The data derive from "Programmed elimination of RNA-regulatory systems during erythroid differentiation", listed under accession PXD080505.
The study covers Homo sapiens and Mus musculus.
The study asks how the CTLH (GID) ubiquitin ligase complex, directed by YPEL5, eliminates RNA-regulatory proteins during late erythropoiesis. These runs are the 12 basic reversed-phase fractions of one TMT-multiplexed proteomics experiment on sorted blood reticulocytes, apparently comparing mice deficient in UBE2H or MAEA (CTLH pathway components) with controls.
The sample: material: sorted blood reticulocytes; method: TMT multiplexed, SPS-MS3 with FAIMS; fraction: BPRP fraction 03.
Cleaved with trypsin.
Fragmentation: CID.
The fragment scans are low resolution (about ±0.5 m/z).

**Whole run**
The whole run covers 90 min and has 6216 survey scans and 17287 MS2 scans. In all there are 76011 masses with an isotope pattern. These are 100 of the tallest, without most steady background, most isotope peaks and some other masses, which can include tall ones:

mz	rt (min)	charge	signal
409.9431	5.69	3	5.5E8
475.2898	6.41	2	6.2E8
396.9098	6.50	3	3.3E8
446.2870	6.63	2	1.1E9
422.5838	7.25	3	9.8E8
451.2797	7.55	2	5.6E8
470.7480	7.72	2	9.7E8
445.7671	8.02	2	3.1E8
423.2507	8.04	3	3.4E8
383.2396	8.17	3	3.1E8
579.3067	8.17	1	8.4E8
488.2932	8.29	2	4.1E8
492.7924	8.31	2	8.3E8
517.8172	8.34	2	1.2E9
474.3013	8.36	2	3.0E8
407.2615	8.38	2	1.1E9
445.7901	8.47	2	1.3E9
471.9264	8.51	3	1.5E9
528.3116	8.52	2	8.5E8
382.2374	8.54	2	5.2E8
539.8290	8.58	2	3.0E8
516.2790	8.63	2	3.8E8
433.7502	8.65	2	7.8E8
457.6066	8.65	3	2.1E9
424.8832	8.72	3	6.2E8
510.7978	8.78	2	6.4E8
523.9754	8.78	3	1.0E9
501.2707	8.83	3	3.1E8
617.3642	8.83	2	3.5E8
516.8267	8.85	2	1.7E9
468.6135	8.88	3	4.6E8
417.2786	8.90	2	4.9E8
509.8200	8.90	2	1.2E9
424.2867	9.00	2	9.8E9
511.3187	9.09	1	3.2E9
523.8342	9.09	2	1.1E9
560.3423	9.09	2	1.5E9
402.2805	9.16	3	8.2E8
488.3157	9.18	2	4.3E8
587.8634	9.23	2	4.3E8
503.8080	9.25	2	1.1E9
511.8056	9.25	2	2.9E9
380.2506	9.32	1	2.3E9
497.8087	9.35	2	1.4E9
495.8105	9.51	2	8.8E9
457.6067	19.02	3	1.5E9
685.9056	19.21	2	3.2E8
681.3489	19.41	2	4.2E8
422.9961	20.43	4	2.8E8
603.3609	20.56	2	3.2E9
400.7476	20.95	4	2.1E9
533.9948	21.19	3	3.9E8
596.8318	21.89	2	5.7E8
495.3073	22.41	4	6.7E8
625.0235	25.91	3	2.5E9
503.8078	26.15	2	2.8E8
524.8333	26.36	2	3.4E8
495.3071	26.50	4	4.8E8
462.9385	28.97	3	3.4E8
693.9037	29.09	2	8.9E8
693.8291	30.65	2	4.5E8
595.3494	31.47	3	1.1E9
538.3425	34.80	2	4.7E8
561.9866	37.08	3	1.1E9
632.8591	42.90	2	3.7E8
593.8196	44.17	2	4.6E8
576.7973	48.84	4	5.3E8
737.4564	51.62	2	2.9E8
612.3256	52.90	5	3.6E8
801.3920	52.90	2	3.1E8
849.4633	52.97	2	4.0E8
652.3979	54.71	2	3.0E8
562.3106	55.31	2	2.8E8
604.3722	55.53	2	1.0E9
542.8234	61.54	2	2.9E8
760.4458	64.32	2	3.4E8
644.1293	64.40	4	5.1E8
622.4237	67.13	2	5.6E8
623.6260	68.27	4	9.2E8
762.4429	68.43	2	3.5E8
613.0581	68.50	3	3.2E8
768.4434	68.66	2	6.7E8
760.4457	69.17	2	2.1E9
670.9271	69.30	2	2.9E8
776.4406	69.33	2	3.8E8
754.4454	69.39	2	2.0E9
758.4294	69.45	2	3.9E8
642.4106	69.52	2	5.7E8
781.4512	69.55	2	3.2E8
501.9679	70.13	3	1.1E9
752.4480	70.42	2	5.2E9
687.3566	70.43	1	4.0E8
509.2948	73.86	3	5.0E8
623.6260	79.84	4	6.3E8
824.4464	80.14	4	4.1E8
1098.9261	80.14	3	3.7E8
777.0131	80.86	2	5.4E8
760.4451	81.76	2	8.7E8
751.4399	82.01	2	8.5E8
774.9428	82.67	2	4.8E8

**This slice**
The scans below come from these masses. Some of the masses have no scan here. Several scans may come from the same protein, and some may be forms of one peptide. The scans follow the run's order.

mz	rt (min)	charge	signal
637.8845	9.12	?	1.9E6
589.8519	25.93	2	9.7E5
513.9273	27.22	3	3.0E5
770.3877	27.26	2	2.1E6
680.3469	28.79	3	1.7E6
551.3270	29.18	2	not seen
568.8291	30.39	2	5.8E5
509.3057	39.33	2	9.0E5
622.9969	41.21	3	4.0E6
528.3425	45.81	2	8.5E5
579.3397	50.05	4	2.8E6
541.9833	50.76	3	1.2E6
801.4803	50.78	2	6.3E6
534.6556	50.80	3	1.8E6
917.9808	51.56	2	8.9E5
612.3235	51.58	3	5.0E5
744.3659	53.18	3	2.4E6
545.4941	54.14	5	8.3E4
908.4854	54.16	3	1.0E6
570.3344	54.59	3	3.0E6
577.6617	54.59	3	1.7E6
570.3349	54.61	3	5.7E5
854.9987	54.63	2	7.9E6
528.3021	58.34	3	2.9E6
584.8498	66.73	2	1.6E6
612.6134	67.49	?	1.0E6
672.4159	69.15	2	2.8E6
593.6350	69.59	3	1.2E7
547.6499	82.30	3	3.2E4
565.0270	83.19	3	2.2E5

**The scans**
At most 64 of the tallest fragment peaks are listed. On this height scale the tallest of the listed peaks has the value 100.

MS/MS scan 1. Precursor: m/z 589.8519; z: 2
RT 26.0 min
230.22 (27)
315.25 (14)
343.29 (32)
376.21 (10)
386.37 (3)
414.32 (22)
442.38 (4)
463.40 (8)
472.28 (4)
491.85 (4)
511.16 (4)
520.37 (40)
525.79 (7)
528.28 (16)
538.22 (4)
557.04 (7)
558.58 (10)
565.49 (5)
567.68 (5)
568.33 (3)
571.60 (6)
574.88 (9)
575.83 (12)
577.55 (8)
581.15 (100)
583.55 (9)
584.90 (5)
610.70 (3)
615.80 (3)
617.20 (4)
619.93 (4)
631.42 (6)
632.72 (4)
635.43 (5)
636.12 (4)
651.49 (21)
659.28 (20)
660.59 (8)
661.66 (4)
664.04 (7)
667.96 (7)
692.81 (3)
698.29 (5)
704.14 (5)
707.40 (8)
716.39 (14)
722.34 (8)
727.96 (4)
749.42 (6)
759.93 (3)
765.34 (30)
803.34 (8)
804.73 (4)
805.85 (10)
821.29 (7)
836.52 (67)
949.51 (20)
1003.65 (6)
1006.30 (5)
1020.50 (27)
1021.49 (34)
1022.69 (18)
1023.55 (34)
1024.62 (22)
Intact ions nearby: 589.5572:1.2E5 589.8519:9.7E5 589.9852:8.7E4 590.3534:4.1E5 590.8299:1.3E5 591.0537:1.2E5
Candidate peptides:
1. [+229.1629]-LANMGSK[+229.1629] - near certain
Labelled peaks:
315.25  a1
343.29  b1
376.21  y1
386.37  a2
414.32  b2
463.40  y2
511.16  b3-NH3
520.37  y3
528.28  b3
581.15  prec-H2O^2
631.42  a4
651.49  y4
659.28  b4
698.29  b5-H2O
716.39  b5
765.34  y5
803.34  b6
836.52  y6

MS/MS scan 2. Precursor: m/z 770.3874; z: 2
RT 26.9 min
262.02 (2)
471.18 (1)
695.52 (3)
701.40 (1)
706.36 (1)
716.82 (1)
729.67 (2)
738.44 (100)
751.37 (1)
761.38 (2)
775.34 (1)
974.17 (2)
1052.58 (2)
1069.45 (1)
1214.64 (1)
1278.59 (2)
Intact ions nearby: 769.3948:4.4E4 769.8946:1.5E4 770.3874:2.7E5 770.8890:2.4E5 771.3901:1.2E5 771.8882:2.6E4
Candidate peptides:
1. [+229.1629]-QLTEM[+15.9949]GFPESR - very likely
Labelled peaks:
701.40  b4
1278.59  b9

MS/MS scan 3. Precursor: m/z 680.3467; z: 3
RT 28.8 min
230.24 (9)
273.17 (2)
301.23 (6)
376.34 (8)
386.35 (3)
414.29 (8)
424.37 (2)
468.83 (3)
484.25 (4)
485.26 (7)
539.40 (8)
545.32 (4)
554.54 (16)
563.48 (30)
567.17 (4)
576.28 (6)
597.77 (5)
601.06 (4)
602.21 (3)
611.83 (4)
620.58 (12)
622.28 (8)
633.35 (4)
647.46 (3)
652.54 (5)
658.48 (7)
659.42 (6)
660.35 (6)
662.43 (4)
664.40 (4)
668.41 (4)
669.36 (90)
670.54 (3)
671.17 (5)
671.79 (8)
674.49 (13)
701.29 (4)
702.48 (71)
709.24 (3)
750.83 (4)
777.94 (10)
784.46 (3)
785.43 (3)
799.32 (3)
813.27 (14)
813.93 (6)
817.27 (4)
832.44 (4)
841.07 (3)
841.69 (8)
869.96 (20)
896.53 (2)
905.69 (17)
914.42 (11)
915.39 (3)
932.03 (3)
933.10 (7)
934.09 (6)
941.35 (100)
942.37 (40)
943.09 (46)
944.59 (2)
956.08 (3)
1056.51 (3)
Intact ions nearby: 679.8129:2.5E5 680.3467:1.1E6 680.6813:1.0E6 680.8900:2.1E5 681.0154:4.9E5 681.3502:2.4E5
Candidate peptides: unidentified

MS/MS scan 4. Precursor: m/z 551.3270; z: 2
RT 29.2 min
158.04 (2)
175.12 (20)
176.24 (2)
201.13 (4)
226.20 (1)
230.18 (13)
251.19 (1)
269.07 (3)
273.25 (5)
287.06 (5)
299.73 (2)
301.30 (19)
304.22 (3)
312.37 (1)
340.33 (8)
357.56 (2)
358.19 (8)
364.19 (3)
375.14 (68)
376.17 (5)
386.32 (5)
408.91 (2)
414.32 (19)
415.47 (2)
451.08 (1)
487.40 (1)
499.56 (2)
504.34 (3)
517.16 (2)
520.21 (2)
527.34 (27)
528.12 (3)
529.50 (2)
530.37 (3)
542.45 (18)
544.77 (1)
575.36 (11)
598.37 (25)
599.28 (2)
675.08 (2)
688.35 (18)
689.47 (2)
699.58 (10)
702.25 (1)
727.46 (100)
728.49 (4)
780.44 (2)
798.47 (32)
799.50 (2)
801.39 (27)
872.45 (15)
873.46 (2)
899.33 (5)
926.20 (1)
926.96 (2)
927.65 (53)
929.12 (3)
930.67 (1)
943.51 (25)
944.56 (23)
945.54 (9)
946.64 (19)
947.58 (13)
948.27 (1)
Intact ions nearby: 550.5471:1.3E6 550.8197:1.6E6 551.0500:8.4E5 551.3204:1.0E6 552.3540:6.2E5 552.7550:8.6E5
Candidate peptides:
1. [+229.1629]-ALLAEAER - near certain
Labelled peaks:
158.04  y1-NH3
175.12  y1
273.25  a1
287.06  y2-NH3
301.30  b1
304.22  y2
358.19  y3-NH3
375.14  y3
376.17  y3 13C
386.32  a2
414.32  b2
415.47  b2 13C
504.34  y4
527.34  b3
542.45  prec-H2O^2
575.36  y5
598.37  b4
599.28  b4 13C
688.35  y6
689.47  y6 13C
727.46  b5
728.49  b5 13C
798.47  b6
799.50  b6 13C
801.39  y7
927.65  b7

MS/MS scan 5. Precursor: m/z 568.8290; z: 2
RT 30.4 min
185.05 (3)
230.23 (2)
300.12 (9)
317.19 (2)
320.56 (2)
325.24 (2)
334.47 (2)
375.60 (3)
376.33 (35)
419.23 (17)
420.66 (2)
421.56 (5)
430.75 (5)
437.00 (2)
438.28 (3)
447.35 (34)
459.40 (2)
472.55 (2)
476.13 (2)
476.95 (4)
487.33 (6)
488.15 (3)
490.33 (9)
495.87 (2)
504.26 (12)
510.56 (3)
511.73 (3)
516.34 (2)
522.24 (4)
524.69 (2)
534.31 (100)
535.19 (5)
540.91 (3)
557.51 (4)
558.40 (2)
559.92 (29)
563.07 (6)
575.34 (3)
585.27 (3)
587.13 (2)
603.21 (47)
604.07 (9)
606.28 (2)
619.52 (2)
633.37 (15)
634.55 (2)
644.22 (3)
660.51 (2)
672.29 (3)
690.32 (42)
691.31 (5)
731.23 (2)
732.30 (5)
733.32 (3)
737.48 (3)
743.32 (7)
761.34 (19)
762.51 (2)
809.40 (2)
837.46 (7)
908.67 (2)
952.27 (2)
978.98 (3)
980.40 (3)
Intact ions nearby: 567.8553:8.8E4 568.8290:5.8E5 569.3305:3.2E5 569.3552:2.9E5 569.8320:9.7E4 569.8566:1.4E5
Candidate peptides:
1. LADFGVSAK[+229.1629] - near certain
Labelled peaks:
185.05  b2
300.12  b3
376.33  y1
419.23  y6^2 or a4
447.35  y2
504.26  b5
534.31  y3
535.19  y3 13C
559.92  prec-H2O^2
585.27  b6-H2O
603.21  b6
604.07  b6 13C
633.37  y4
634.55  y4 13C
690.32  y5 or b7
743.32  b8-H2O
761.34  b8
762.51  b8 13C
837.46  y6

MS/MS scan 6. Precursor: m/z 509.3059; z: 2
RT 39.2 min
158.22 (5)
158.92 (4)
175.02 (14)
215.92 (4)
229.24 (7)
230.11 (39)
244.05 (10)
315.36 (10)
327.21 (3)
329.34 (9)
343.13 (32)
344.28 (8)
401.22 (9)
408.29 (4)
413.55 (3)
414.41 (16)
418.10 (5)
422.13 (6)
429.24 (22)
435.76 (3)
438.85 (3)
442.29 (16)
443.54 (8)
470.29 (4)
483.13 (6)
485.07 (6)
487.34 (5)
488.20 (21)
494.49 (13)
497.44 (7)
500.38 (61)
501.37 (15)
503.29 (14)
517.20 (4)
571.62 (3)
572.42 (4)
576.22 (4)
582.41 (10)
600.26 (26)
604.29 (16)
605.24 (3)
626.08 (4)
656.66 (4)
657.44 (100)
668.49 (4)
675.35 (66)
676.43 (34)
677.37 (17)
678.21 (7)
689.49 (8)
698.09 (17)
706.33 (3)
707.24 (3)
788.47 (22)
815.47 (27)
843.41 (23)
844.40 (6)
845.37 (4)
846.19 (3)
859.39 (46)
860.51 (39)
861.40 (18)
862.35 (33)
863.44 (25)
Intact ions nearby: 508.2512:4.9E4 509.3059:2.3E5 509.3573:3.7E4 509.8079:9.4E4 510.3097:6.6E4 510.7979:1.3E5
Candidate peptides:
1. [+229.1629]-LASVGWR - near certain
Labelled peaks:
158.92  immonium W
175.02  y1
315.36  a1
343.13  b1 or y2-H2O
401.22  y3-NH3
414.41  b2
418.10  y3
500.38  prec-H2O^2
517.20  y4
572.42  a4
582.41  b4-H2O
600.26  b4
604.29  y5
605.24  y5 13C
657.44  b5
675.35  y6
676.43  y6 13C
815.47  a6
843.41  b6
844.40  b6 13C

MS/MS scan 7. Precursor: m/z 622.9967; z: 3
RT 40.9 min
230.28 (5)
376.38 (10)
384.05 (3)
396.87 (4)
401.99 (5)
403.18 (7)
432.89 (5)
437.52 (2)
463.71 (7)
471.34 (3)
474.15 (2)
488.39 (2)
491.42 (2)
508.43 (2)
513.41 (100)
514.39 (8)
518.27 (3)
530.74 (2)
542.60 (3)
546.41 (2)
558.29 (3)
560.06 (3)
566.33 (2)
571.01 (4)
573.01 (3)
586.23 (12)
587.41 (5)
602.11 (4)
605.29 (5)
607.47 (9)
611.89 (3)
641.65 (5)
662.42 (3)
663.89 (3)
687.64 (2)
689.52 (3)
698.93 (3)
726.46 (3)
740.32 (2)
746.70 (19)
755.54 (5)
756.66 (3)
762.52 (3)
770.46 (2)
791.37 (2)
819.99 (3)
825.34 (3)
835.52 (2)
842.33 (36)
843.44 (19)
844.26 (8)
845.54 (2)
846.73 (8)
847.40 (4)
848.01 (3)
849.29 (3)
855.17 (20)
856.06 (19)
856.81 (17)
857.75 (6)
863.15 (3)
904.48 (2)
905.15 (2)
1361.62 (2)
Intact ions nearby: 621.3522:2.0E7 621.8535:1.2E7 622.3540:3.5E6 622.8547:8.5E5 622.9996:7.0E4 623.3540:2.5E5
Candidate peptides:
1. [+229.1629]-LQNAADVPANMDK[+229.1629] with a sodium ion in place of a proton (+21.982 Da); the site is not settled - very likely
Labelled peaks:
376.38  y1
463.71  y6^2
513.41  y2
514.39  y2 13C
571.01  y8^2
698.93  y11^2
746.70  b12^2
842.33  b6
843.44  b6 13C

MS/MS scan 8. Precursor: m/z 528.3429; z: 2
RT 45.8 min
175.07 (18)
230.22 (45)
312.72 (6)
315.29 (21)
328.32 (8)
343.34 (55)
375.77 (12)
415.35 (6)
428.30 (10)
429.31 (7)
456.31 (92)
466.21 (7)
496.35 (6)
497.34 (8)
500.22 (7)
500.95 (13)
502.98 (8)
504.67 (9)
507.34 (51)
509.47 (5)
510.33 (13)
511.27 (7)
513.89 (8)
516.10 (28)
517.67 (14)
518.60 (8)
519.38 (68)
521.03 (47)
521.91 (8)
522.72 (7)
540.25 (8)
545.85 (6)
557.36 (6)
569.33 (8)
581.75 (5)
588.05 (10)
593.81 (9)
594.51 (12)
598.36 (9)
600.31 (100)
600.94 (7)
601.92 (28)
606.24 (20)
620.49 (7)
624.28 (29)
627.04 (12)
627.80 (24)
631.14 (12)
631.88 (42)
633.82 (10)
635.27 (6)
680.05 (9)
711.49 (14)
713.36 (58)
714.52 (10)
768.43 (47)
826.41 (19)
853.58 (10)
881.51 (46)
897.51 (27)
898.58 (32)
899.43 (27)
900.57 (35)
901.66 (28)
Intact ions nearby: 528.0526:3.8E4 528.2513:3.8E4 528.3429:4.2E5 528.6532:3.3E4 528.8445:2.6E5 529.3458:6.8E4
Candidate peptides:
1. [+229.1629]-LLPASGLR - near certain
Labelled peaks:
175.07  y1
315.29  a1
343.34  b1
428.30  a2
456.31  b2
519.38  prec-H2O^2
600.31  y6
624.28  b4
711.49  b5
713.36  y7
714.52  y7 13C
768.43  b6
881.51  b7

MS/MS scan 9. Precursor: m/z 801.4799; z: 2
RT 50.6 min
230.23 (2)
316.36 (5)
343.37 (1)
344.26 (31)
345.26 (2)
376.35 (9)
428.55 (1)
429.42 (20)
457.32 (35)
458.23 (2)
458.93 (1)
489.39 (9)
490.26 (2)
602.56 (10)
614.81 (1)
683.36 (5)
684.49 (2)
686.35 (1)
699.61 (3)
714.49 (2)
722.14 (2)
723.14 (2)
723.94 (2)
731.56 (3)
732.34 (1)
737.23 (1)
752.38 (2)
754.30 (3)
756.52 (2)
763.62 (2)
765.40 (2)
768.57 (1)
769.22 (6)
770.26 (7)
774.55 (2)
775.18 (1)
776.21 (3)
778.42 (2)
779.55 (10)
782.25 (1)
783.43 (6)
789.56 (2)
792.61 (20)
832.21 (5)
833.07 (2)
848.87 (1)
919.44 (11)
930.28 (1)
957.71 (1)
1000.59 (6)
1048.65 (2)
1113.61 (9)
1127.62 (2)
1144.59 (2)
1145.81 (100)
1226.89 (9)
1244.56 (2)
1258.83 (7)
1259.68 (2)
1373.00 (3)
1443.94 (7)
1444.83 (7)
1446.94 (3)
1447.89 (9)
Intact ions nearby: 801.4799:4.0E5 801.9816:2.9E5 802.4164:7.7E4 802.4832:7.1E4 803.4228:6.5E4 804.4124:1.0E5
Candidate peptides:
1. [+229.1629]-NIPESTEILK[+229.1629] - near certain
Labelled peaks:
316.36  a1
344.26  b1
376.35  y1
429.42  a2
457.32  b2
458.23  b2 13C
489.39  y2
490.26  y2 13C
602.56  y3
683.36  b4
684.49  b4 13C
714.49  y4-NH3
731.56  y4
752.38  b5-H2O
770.26  b5
792.61  prec-H2O^2
919.44  y6
1000.59  b7
1113.61  b8
1127.62  y8-H2O
1145.81  y8
1226.89  b9
1258.83  y9
1259.68  y9 13C

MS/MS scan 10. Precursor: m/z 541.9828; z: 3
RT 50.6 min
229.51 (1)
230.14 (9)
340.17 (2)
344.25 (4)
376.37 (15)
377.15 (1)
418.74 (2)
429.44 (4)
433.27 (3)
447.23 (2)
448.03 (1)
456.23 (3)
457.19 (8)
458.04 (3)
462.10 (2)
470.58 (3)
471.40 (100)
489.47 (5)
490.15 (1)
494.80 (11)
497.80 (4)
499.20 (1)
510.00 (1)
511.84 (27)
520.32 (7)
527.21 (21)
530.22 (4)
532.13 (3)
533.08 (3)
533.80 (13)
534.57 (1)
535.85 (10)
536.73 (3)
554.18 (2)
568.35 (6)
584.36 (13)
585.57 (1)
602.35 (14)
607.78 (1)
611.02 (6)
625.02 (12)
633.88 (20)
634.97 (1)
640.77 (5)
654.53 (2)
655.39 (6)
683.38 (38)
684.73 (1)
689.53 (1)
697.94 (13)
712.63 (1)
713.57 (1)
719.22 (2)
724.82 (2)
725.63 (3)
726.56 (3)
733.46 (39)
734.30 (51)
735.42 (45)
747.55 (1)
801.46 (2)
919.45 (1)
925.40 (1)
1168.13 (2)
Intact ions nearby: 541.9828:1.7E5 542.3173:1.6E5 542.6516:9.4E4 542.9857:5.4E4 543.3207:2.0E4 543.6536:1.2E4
Compared with scan 9, this peptide measures about 21.98 Da heavier. Recurring here: scan 9's b1, b2, b4, y1, y2 and y3.
Candidate peptides:
1. [+229.1629]-NIPESTEILK[+229.1629], carrying a sodium ion in place of a proton (+21.982 Da) at an undetermined site - very likely
Labelled peaks:
344.25  b1
376.37  y1
429.44  a2
457.19  b2
458.04  b2 13C
471.40  y6^2 or y2-H2O
489.47  y2
511.84  b7^2
527.21  y7-H2O^2 or y7-NH3^2
535.85  y7^2
568.35  b8^2
584.36  y8^2 or y3-H2O
602.35  y3
625.02  b9^2
640.77  y9^2
655.39  a4
683.38  b4

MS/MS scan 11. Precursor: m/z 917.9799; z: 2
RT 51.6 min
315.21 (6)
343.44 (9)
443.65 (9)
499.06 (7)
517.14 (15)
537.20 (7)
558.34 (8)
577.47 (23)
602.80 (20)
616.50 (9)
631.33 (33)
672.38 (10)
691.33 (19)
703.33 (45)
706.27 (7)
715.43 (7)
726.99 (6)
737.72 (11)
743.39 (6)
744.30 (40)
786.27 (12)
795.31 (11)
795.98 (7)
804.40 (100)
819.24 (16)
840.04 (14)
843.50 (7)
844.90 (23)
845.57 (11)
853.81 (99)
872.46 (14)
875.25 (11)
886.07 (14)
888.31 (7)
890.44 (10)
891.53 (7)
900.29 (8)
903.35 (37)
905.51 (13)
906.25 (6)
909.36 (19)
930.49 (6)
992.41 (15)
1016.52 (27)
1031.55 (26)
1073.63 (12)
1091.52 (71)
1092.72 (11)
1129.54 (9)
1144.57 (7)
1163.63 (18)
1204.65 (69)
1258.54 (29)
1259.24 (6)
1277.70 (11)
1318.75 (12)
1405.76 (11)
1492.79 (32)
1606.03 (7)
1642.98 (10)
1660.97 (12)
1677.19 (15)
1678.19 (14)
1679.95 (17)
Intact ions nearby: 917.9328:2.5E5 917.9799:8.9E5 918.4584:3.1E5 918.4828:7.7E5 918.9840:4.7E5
Candidate peptides:
1. [+229.1629]-LSQNAC[+57.0215]ILESVSER - near certain
Labelled peaks:
315.21  a1
343.44  b1
558.34  b3
577.47  y5
672.38  b4
703.33  y12^2
706.27  y6
715.43  a5
743.39  b5
819.24  y7
903.35  b6
1016.52  b7
1129.54  b8
1163.63  y10
1258.54  b9
1277.70  y11
1405.76  y12
1492.79  y13
1660.97  b13

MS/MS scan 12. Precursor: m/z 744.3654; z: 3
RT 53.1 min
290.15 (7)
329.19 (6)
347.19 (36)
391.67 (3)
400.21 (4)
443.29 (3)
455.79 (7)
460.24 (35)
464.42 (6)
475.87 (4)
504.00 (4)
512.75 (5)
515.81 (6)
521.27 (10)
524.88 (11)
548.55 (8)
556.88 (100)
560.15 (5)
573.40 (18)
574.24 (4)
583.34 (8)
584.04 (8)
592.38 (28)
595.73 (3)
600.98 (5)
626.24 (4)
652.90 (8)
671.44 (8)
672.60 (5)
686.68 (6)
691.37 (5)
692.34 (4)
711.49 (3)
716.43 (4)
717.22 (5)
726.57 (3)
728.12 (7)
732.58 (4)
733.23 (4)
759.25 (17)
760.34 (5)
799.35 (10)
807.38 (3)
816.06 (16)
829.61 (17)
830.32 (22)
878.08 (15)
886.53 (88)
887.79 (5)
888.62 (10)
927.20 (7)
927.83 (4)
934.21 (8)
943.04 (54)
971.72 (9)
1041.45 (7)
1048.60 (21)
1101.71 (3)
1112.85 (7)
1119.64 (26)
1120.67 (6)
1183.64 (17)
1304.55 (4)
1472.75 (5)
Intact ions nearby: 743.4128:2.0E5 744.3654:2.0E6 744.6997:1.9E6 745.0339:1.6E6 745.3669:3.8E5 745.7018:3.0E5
Candidate peptides:
1. [+229.1629]-VNNNQQNAAC[+57.0215]EWLLGDR - near certain
Labelled peaks:
290.15  y2
347.19  y3
460.24  y4
521.27  b7^2
524.88  y8^2
556.88  b8^2
573.40  y5
574.24  y5 13C
583.34  b9-H2O^2
592.38  b9^2
595.73  y10^2
652.90  y11^2
671.44  b4
717.22  y12^2
759.25  y6
760.34  y6 13C
799.35  b5
830.32  b12^2
886.53  b13^2
888.62  y7
934.21  b14-H2O^2
943.04  b14^2
971.72  b15^2
1041.45  b7
1048.60  y8
1119.64  y9
1120.67  y9 13C
1183.64  b9
1304.55  y11
1472.75  b11

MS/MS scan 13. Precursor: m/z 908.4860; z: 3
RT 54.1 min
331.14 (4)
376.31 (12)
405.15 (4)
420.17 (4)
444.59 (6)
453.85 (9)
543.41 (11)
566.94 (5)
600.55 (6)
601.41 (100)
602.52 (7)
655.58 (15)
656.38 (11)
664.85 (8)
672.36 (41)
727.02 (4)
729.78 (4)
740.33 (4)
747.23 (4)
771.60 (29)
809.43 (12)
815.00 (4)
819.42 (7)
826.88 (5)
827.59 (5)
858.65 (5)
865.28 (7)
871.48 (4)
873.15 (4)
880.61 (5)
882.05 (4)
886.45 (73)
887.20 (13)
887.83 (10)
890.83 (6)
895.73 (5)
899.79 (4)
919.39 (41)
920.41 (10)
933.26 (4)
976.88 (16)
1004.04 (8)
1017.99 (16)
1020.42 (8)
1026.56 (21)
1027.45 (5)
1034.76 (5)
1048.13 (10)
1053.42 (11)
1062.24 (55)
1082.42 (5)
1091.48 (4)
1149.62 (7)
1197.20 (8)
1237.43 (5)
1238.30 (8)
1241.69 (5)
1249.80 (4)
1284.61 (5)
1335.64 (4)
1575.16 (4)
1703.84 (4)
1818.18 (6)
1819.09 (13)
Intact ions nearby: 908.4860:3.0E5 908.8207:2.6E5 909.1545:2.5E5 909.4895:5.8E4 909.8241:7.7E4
Candidate peptides:
1. [+229.1629]-TLVIDDPSGNSFVENPHAPQK[+229.1629] - near certain
Labelled peaks:
331.14  b1
376.31  y1
405.15  y5^2
453.85  y6^2
543.41  b3
601.41  y3
602.52  y3 13C
664.85  b11^2
672.36  y4
771.60  b5
809.43  y5
827.59  y13^2
886.45  b6
919.39  y15^2
976.88  y16^2
1017.99  b17-NH3^2 or b17-H2O^2
1020.42  y7
1026.56  b17^2
1034.76  y17^2
1062.24  b18^2
1149.62  y8
1197.20  y20^2
1241.69  b10
1703.84  b14

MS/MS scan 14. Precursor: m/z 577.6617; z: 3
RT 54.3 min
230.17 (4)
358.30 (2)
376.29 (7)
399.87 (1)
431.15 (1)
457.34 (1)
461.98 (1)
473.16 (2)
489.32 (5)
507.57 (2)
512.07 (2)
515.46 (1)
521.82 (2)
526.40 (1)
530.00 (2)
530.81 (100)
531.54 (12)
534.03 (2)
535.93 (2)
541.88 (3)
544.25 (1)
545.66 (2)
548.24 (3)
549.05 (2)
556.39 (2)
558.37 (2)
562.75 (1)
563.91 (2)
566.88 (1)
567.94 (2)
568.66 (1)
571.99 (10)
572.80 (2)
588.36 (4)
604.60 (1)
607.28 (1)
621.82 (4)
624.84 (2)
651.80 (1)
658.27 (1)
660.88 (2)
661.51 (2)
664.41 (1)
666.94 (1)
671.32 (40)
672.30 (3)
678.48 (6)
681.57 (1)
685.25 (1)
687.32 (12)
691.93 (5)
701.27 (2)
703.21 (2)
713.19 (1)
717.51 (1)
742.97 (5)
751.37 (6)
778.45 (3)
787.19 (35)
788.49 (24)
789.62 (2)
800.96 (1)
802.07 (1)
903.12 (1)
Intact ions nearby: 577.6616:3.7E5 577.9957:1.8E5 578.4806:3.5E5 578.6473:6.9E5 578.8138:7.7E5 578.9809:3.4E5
Candidate peptides: no confident match

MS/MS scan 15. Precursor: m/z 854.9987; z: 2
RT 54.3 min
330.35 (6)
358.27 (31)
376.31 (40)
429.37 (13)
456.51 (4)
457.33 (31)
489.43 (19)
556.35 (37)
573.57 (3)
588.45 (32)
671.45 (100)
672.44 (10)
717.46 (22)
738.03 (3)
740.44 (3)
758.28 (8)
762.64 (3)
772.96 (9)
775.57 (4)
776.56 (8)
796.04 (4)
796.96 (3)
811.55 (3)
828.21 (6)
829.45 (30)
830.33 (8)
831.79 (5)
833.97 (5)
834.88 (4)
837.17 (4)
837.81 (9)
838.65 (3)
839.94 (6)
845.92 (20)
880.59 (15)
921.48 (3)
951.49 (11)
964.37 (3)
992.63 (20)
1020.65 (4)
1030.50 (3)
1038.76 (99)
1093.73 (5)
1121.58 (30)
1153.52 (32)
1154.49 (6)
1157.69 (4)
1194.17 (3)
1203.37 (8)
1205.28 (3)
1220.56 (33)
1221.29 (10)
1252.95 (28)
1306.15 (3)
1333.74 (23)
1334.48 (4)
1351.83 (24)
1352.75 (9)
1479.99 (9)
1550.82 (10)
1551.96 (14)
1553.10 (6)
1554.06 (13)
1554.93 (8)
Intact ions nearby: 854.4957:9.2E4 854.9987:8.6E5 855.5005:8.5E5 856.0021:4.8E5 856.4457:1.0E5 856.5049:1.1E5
Candidate peptides:
1. [+229.1629]-QVVDSAYEVIK[+229.1629] - near certain
Labelled peaks:
330.35  a1
358.27  b1
376.31  y1
429.37  a2
457.33  b2
489.43  y2
556.35  b3
588.45  y3
671.45  b4
672.44  b4 13C
717.46  y4
740.44  b5-H2O
811.55  b6-H2O
829.45  b6
830.33  b6 13C
845.92  prec-H2O^2
880.59  y5
951.49  y6
992.63  b7
1020.65  y7-H2O
1038.76  y7
1121.58  b8
1153.52  y8
1154.49  y8 13C
1220.56  b9
1333.74  b10
1351.83  y10
1352.75  y10 13C

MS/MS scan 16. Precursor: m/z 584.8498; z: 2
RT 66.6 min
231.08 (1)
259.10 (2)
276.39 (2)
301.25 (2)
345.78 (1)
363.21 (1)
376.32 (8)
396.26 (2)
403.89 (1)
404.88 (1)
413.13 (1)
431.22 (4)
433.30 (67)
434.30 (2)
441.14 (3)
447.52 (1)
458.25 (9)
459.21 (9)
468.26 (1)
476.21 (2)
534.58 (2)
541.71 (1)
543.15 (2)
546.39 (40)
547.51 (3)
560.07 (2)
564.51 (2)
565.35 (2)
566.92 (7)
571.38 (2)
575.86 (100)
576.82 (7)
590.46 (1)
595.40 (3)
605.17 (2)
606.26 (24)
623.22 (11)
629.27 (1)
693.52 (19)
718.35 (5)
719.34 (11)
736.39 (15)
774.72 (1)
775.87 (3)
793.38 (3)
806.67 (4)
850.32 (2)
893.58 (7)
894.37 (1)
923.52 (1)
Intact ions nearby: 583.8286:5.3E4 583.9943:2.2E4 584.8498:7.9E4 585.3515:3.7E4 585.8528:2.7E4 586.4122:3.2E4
Candidate peptides:
1. QFSLFLGK[+229.1629] - near certain
Labelled peaks:
259.10  b2-NH3
376.32  y1
433.30  y2
434.30  y2 13C
458.25  b4-H2O
459.21  b4-NH3
476.21  b4
546.39  y3
547.51  y3 13C
575.86  prec-H2O^2
595.40  a5
605.17  b5-H2O
606.26  b5-NH3
623.22  b5
693.52  y4
718.35  b6-H2O
719.34  b6-NH3
736.39  b6
793.38  b7
806.67  y5
893.58  y6

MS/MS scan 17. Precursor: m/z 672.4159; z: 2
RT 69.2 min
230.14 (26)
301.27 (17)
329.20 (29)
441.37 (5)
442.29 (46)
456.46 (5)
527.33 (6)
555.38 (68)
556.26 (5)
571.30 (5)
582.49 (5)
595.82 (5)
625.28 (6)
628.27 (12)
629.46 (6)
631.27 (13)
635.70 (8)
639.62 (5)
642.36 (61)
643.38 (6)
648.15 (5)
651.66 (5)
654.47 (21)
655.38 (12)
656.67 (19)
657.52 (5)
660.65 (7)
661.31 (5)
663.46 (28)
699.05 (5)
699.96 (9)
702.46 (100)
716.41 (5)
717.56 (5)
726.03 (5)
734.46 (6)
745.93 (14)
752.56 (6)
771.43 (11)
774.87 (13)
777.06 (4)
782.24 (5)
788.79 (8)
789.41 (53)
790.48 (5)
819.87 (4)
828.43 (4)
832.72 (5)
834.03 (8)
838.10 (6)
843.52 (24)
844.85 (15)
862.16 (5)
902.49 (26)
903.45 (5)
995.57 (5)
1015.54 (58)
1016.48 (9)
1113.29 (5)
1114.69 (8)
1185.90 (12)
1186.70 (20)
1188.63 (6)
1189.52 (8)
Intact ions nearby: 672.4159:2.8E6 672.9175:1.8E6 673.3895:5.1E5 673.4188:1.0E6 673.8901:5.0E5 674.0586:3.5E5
Candidate peptides:
1. [+229.1629]-VLLFPPVSSR - near certain
Labelled peaks:
301.27  a1
329.20  b1
442.29  b2
555.38  b3
556.26  b3 13C
625.28  y6-NH3
642.36  y6
643.38  y6 13C
663.46  prec-H2O^2
702.46  b4
771.43  y7-H2O
789.41  y7
790.48  y7 13C
902.49  y8
903.45  y8 13C
995.57  b7
1015.54  y9
1016.48  y9 13C

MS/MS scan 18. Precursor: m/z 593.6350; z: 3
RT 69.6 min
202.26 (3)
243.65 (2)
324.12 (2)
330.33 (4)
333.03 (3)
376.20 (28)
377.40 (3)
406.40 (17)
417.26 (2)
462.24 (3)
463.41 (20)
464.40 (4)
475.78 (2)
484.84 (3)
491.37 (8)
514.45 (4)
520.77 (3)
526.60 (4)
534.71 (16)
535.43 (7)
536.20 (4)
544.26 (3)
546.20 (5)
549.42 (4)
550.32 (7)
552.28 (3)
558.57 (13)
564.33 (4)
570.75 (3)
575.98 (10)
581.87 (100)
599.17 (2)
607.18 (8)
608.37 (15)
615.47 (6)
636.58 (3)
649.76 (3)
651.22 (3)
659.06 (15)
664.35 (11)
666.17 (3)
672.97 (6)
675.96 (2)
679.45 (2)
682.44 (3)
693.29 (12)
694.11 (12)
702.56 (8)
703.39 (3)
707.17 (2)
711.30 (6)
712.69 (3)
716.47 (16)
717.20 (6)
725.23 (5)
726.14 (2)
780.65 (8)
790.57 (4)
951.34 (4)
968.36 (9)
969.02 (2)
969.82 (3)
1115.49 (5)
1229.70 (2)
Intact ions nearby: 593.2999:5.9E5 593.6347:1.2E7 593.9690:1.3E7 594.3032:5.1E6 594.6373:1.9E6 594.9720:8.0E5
Candidate peptides:
1. NSQSFFSGLFGGSSK[+229.1629] - near certain
Labelled peaks:
376.20  y1
377.40  y1 13C
406.40  y6^2
417.26  b4
463.41  y2
464.40  y2 13C
484.84  b9^2
491.37  y8^2
534.71  y9^2
546.20  b5-H2O
550.32  y3
558.57  b10^2
564.33  b5
607.18  y4
608.37  y10^2
615.47  b12^2
659.06  b13^2
664.35  y5
693.29  b6-H2O or b14-H2O^2
694.11  b6-NH3 or b14-NH3^2
702.56  b14^2
711.30  b6
716.47  y12-H2O^2
968.36  b9
1115.49  b10
1229.70  b12

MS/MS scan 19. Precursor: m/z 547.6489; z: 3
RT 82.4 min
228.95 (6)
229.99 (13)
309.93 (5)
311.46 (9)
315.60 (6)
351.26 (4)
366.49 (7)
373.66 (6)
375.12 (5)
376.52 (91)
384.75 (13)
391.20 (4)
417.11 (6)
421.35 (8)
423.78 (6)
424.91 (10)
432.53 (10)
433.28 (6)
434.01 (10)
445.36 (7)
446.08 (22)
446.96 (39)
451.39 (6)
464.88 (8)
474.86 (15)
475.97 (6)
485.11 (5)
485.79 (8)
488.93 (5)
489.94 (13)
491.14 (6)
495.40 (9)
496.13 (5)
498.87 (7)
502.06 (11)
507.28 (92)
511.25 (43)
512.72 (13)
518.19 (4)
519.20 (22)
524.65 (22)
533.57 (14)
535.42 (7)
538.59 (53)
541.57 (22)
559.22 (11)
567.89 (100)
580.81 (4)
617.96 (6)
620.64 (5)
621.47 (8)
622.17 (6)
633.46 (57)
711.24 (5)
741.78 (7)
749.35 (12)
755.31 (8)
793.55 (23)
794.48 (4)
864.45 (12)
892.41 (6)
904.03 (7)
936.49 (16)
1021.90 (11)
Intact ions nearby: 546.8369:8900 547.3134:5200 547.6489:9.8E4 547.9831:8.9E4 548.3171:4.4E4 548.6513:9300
Candidate peptides:
1. [+229.1629]-SLESFVELMK[+229.1629] - near certain
Labelled peaks:
376.52  y1
424.91  y5^2
446.96  b6^2
507.28  y2
511.25  b7^2
559.22  b3
567.89  b8^2
633.46  b9^2
749.35  y4
793.55  b5
794.48  b5 13C
892.41  b6

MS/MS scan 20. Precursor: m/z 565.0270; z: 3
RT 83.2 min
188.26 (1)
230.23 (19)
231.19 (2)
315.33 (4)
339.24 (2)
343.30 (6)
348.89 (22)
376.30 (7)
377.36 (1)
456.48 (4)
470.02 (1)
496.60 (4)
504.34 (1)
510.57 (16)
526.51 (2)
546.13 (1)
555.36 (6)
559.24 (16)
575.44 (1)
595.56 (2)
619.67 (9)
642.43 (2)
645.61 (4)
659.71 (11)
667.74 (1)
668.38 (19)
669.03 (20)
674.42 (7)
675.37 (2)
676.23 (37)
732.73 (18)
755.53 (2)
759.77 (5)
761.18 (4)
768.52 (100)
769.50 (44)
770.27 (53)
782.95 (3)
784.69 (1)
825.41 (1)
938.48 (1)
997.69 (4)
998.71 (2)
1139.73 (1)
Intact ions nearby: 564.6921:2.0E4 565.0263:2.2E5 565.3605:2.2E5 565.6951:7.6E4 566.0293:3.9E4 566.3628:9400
Candidate peptides:
1. [+229.1629]-ILVSLIEVAQK[+229.1629] and a sodium ion in place of a proton (+21.982 Da), position not fixed by the fragments - very likely
Labelled peaks:
315.33  a1
343.30  b1
376.30  y1
377.36  y1 13C
456.48  b2
504.34  y2
510.57  b7^2
526.51  y7^2
555.36  b3
559.24  prec-H2O^3
595.56  b9^2
619.67  y9^2
642.43  b4
659.71  b10^2
674.42  y4
675.37  y4 13C
676.23  y10^2
755.53  b5

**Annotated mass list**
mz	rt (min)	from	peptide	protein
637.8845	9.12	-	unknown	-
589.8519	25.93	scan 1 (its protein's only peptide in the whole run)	[+229.1629]-LANMGSK[+229.1629]	Frmd4a (rests on one peptide)
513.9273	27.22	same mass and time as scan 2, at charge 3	[+229.1629]-QLTEM[+15.9949]GFPESR	Ubac1
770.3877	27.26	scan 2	[+229.1629]-QLTEM[+15.9949]GFPESR	Ubac1
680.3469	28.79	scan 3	unknown	-
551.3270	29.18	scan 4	[+229.1629]-ALLAEAER	Napa
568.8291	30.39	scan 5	LADFGVSAK[+229.1629]	Slk (or a close relative)
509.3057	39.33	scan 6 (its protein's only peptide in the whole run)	[+229.1629]-LASVGWR	Commd4 (rests on one peptide)
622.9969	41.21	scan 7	[+229.1629]-LQNAADVPANMDK[+229.1629] with a sodium ion in place of a proton (+21.982 Da); the site is not settled	Nt5c2
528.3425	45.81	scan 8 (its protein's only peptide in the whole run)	[+229.1629]-LLPASGLR	Mpv17l2 (rests on one peptide)
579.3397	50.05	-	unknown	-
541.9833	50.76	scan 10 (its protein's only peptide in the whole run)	[+229.1629]-NIPESTEILK[+229.1629] and a sodium ion in place of a proton (+21.982 Da), position not fixed by the fragments	Psmg1 (rests on one peptide)
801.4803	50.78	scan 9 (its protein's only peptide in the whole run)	[+229.1629]-NIPESTEILK[+229.1629]	Psmg1 (rests on one peptide)
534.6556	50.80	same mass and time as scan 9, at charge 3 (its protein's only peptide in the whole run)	[+229.1629]-NIPESTEILK[+229.1629]	Psmg1 (rests on one peptide)
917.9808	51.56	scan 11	[+229.1629]-LSQNAC[+57.0215]ILESVSER	Slk
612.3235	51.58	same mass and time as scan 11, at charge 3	[+229.1629]-LSQNAC[+57.0215]ILESVSER	Slk
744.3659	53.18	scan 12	[+229.1629]-VNNNQQNAAC[+57.0215]EWLLGDR	Ubac1
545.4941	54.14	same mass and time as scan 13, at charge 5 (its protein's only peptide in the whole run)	[+229.1629]-TLVIDDPSGNSFVENPHAPQK[+229.1629]	Zpr1 (rests on one peptide)
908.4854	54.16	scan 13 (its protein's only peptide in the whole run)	[+229.1629]-TLVIDDPSGNSFVENPHAPQK[+229.1629]	Zpr1 (rests on one peptide)
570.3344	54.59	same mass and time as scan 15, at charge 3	[+229.1629]-QVVDSAYEVIK[+229.1629]	Ldha
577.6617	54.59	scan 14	unknown	-
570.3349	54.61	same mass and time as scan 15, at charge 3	[+229.1629]-QVVDSAYEVIK[+229.1629]	Ldha
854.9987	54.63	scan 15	[+229.1629]-QVVDSAYEVIK[+229.1629]	Ldha
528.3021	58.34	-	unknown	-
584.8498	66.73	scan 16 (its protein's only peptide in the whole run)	QFSLFLGK[+229.1629]	Gstm5 (rests on one peptide)
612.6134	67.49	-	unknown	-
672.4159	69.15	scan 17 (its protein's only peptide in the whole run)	[+229.1629]-VLLFPPVSSR	R3hcc1 (rests on one peptide)
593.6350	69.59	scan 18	NSQSFFSGLFGGSSK[+229.1629]	Napa
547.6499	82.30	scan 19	[+229.1629]-SLESFVELMK[+229.1629]	KRT80 of Homo sapiens (or a close relative), a contaminant
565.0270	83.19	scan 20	[+229.1629]-ILVSLIEVAQK[+229.1629] and a sodium ion in place of a proton (+21.982 Da), position not fixed by the fragments	Ubac1

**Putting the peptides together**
- Scans 2, 12 and 20: 3 peptides of Ubiquitin-associated domain-containing protein 1 (Ubac1, Q8VDI7). These scans cover residues 155-165, 199-209 and 317-333 of its 409 residues.
- Scans 4 and 18: 2 peptides of Alpha-soluble NSF attachment protein (Napa, Q9DB05). These scans cover residues 12-19 and 23-37 of its 295 residues.
- Scans 5 and 11: 2 peptides of STE20-like serine/threonine-protein kinase (Slk, O54988). These scans cover residues 171-179 and 353-366 of its 1233 residues. 1 of the peptides could also come from a close relative.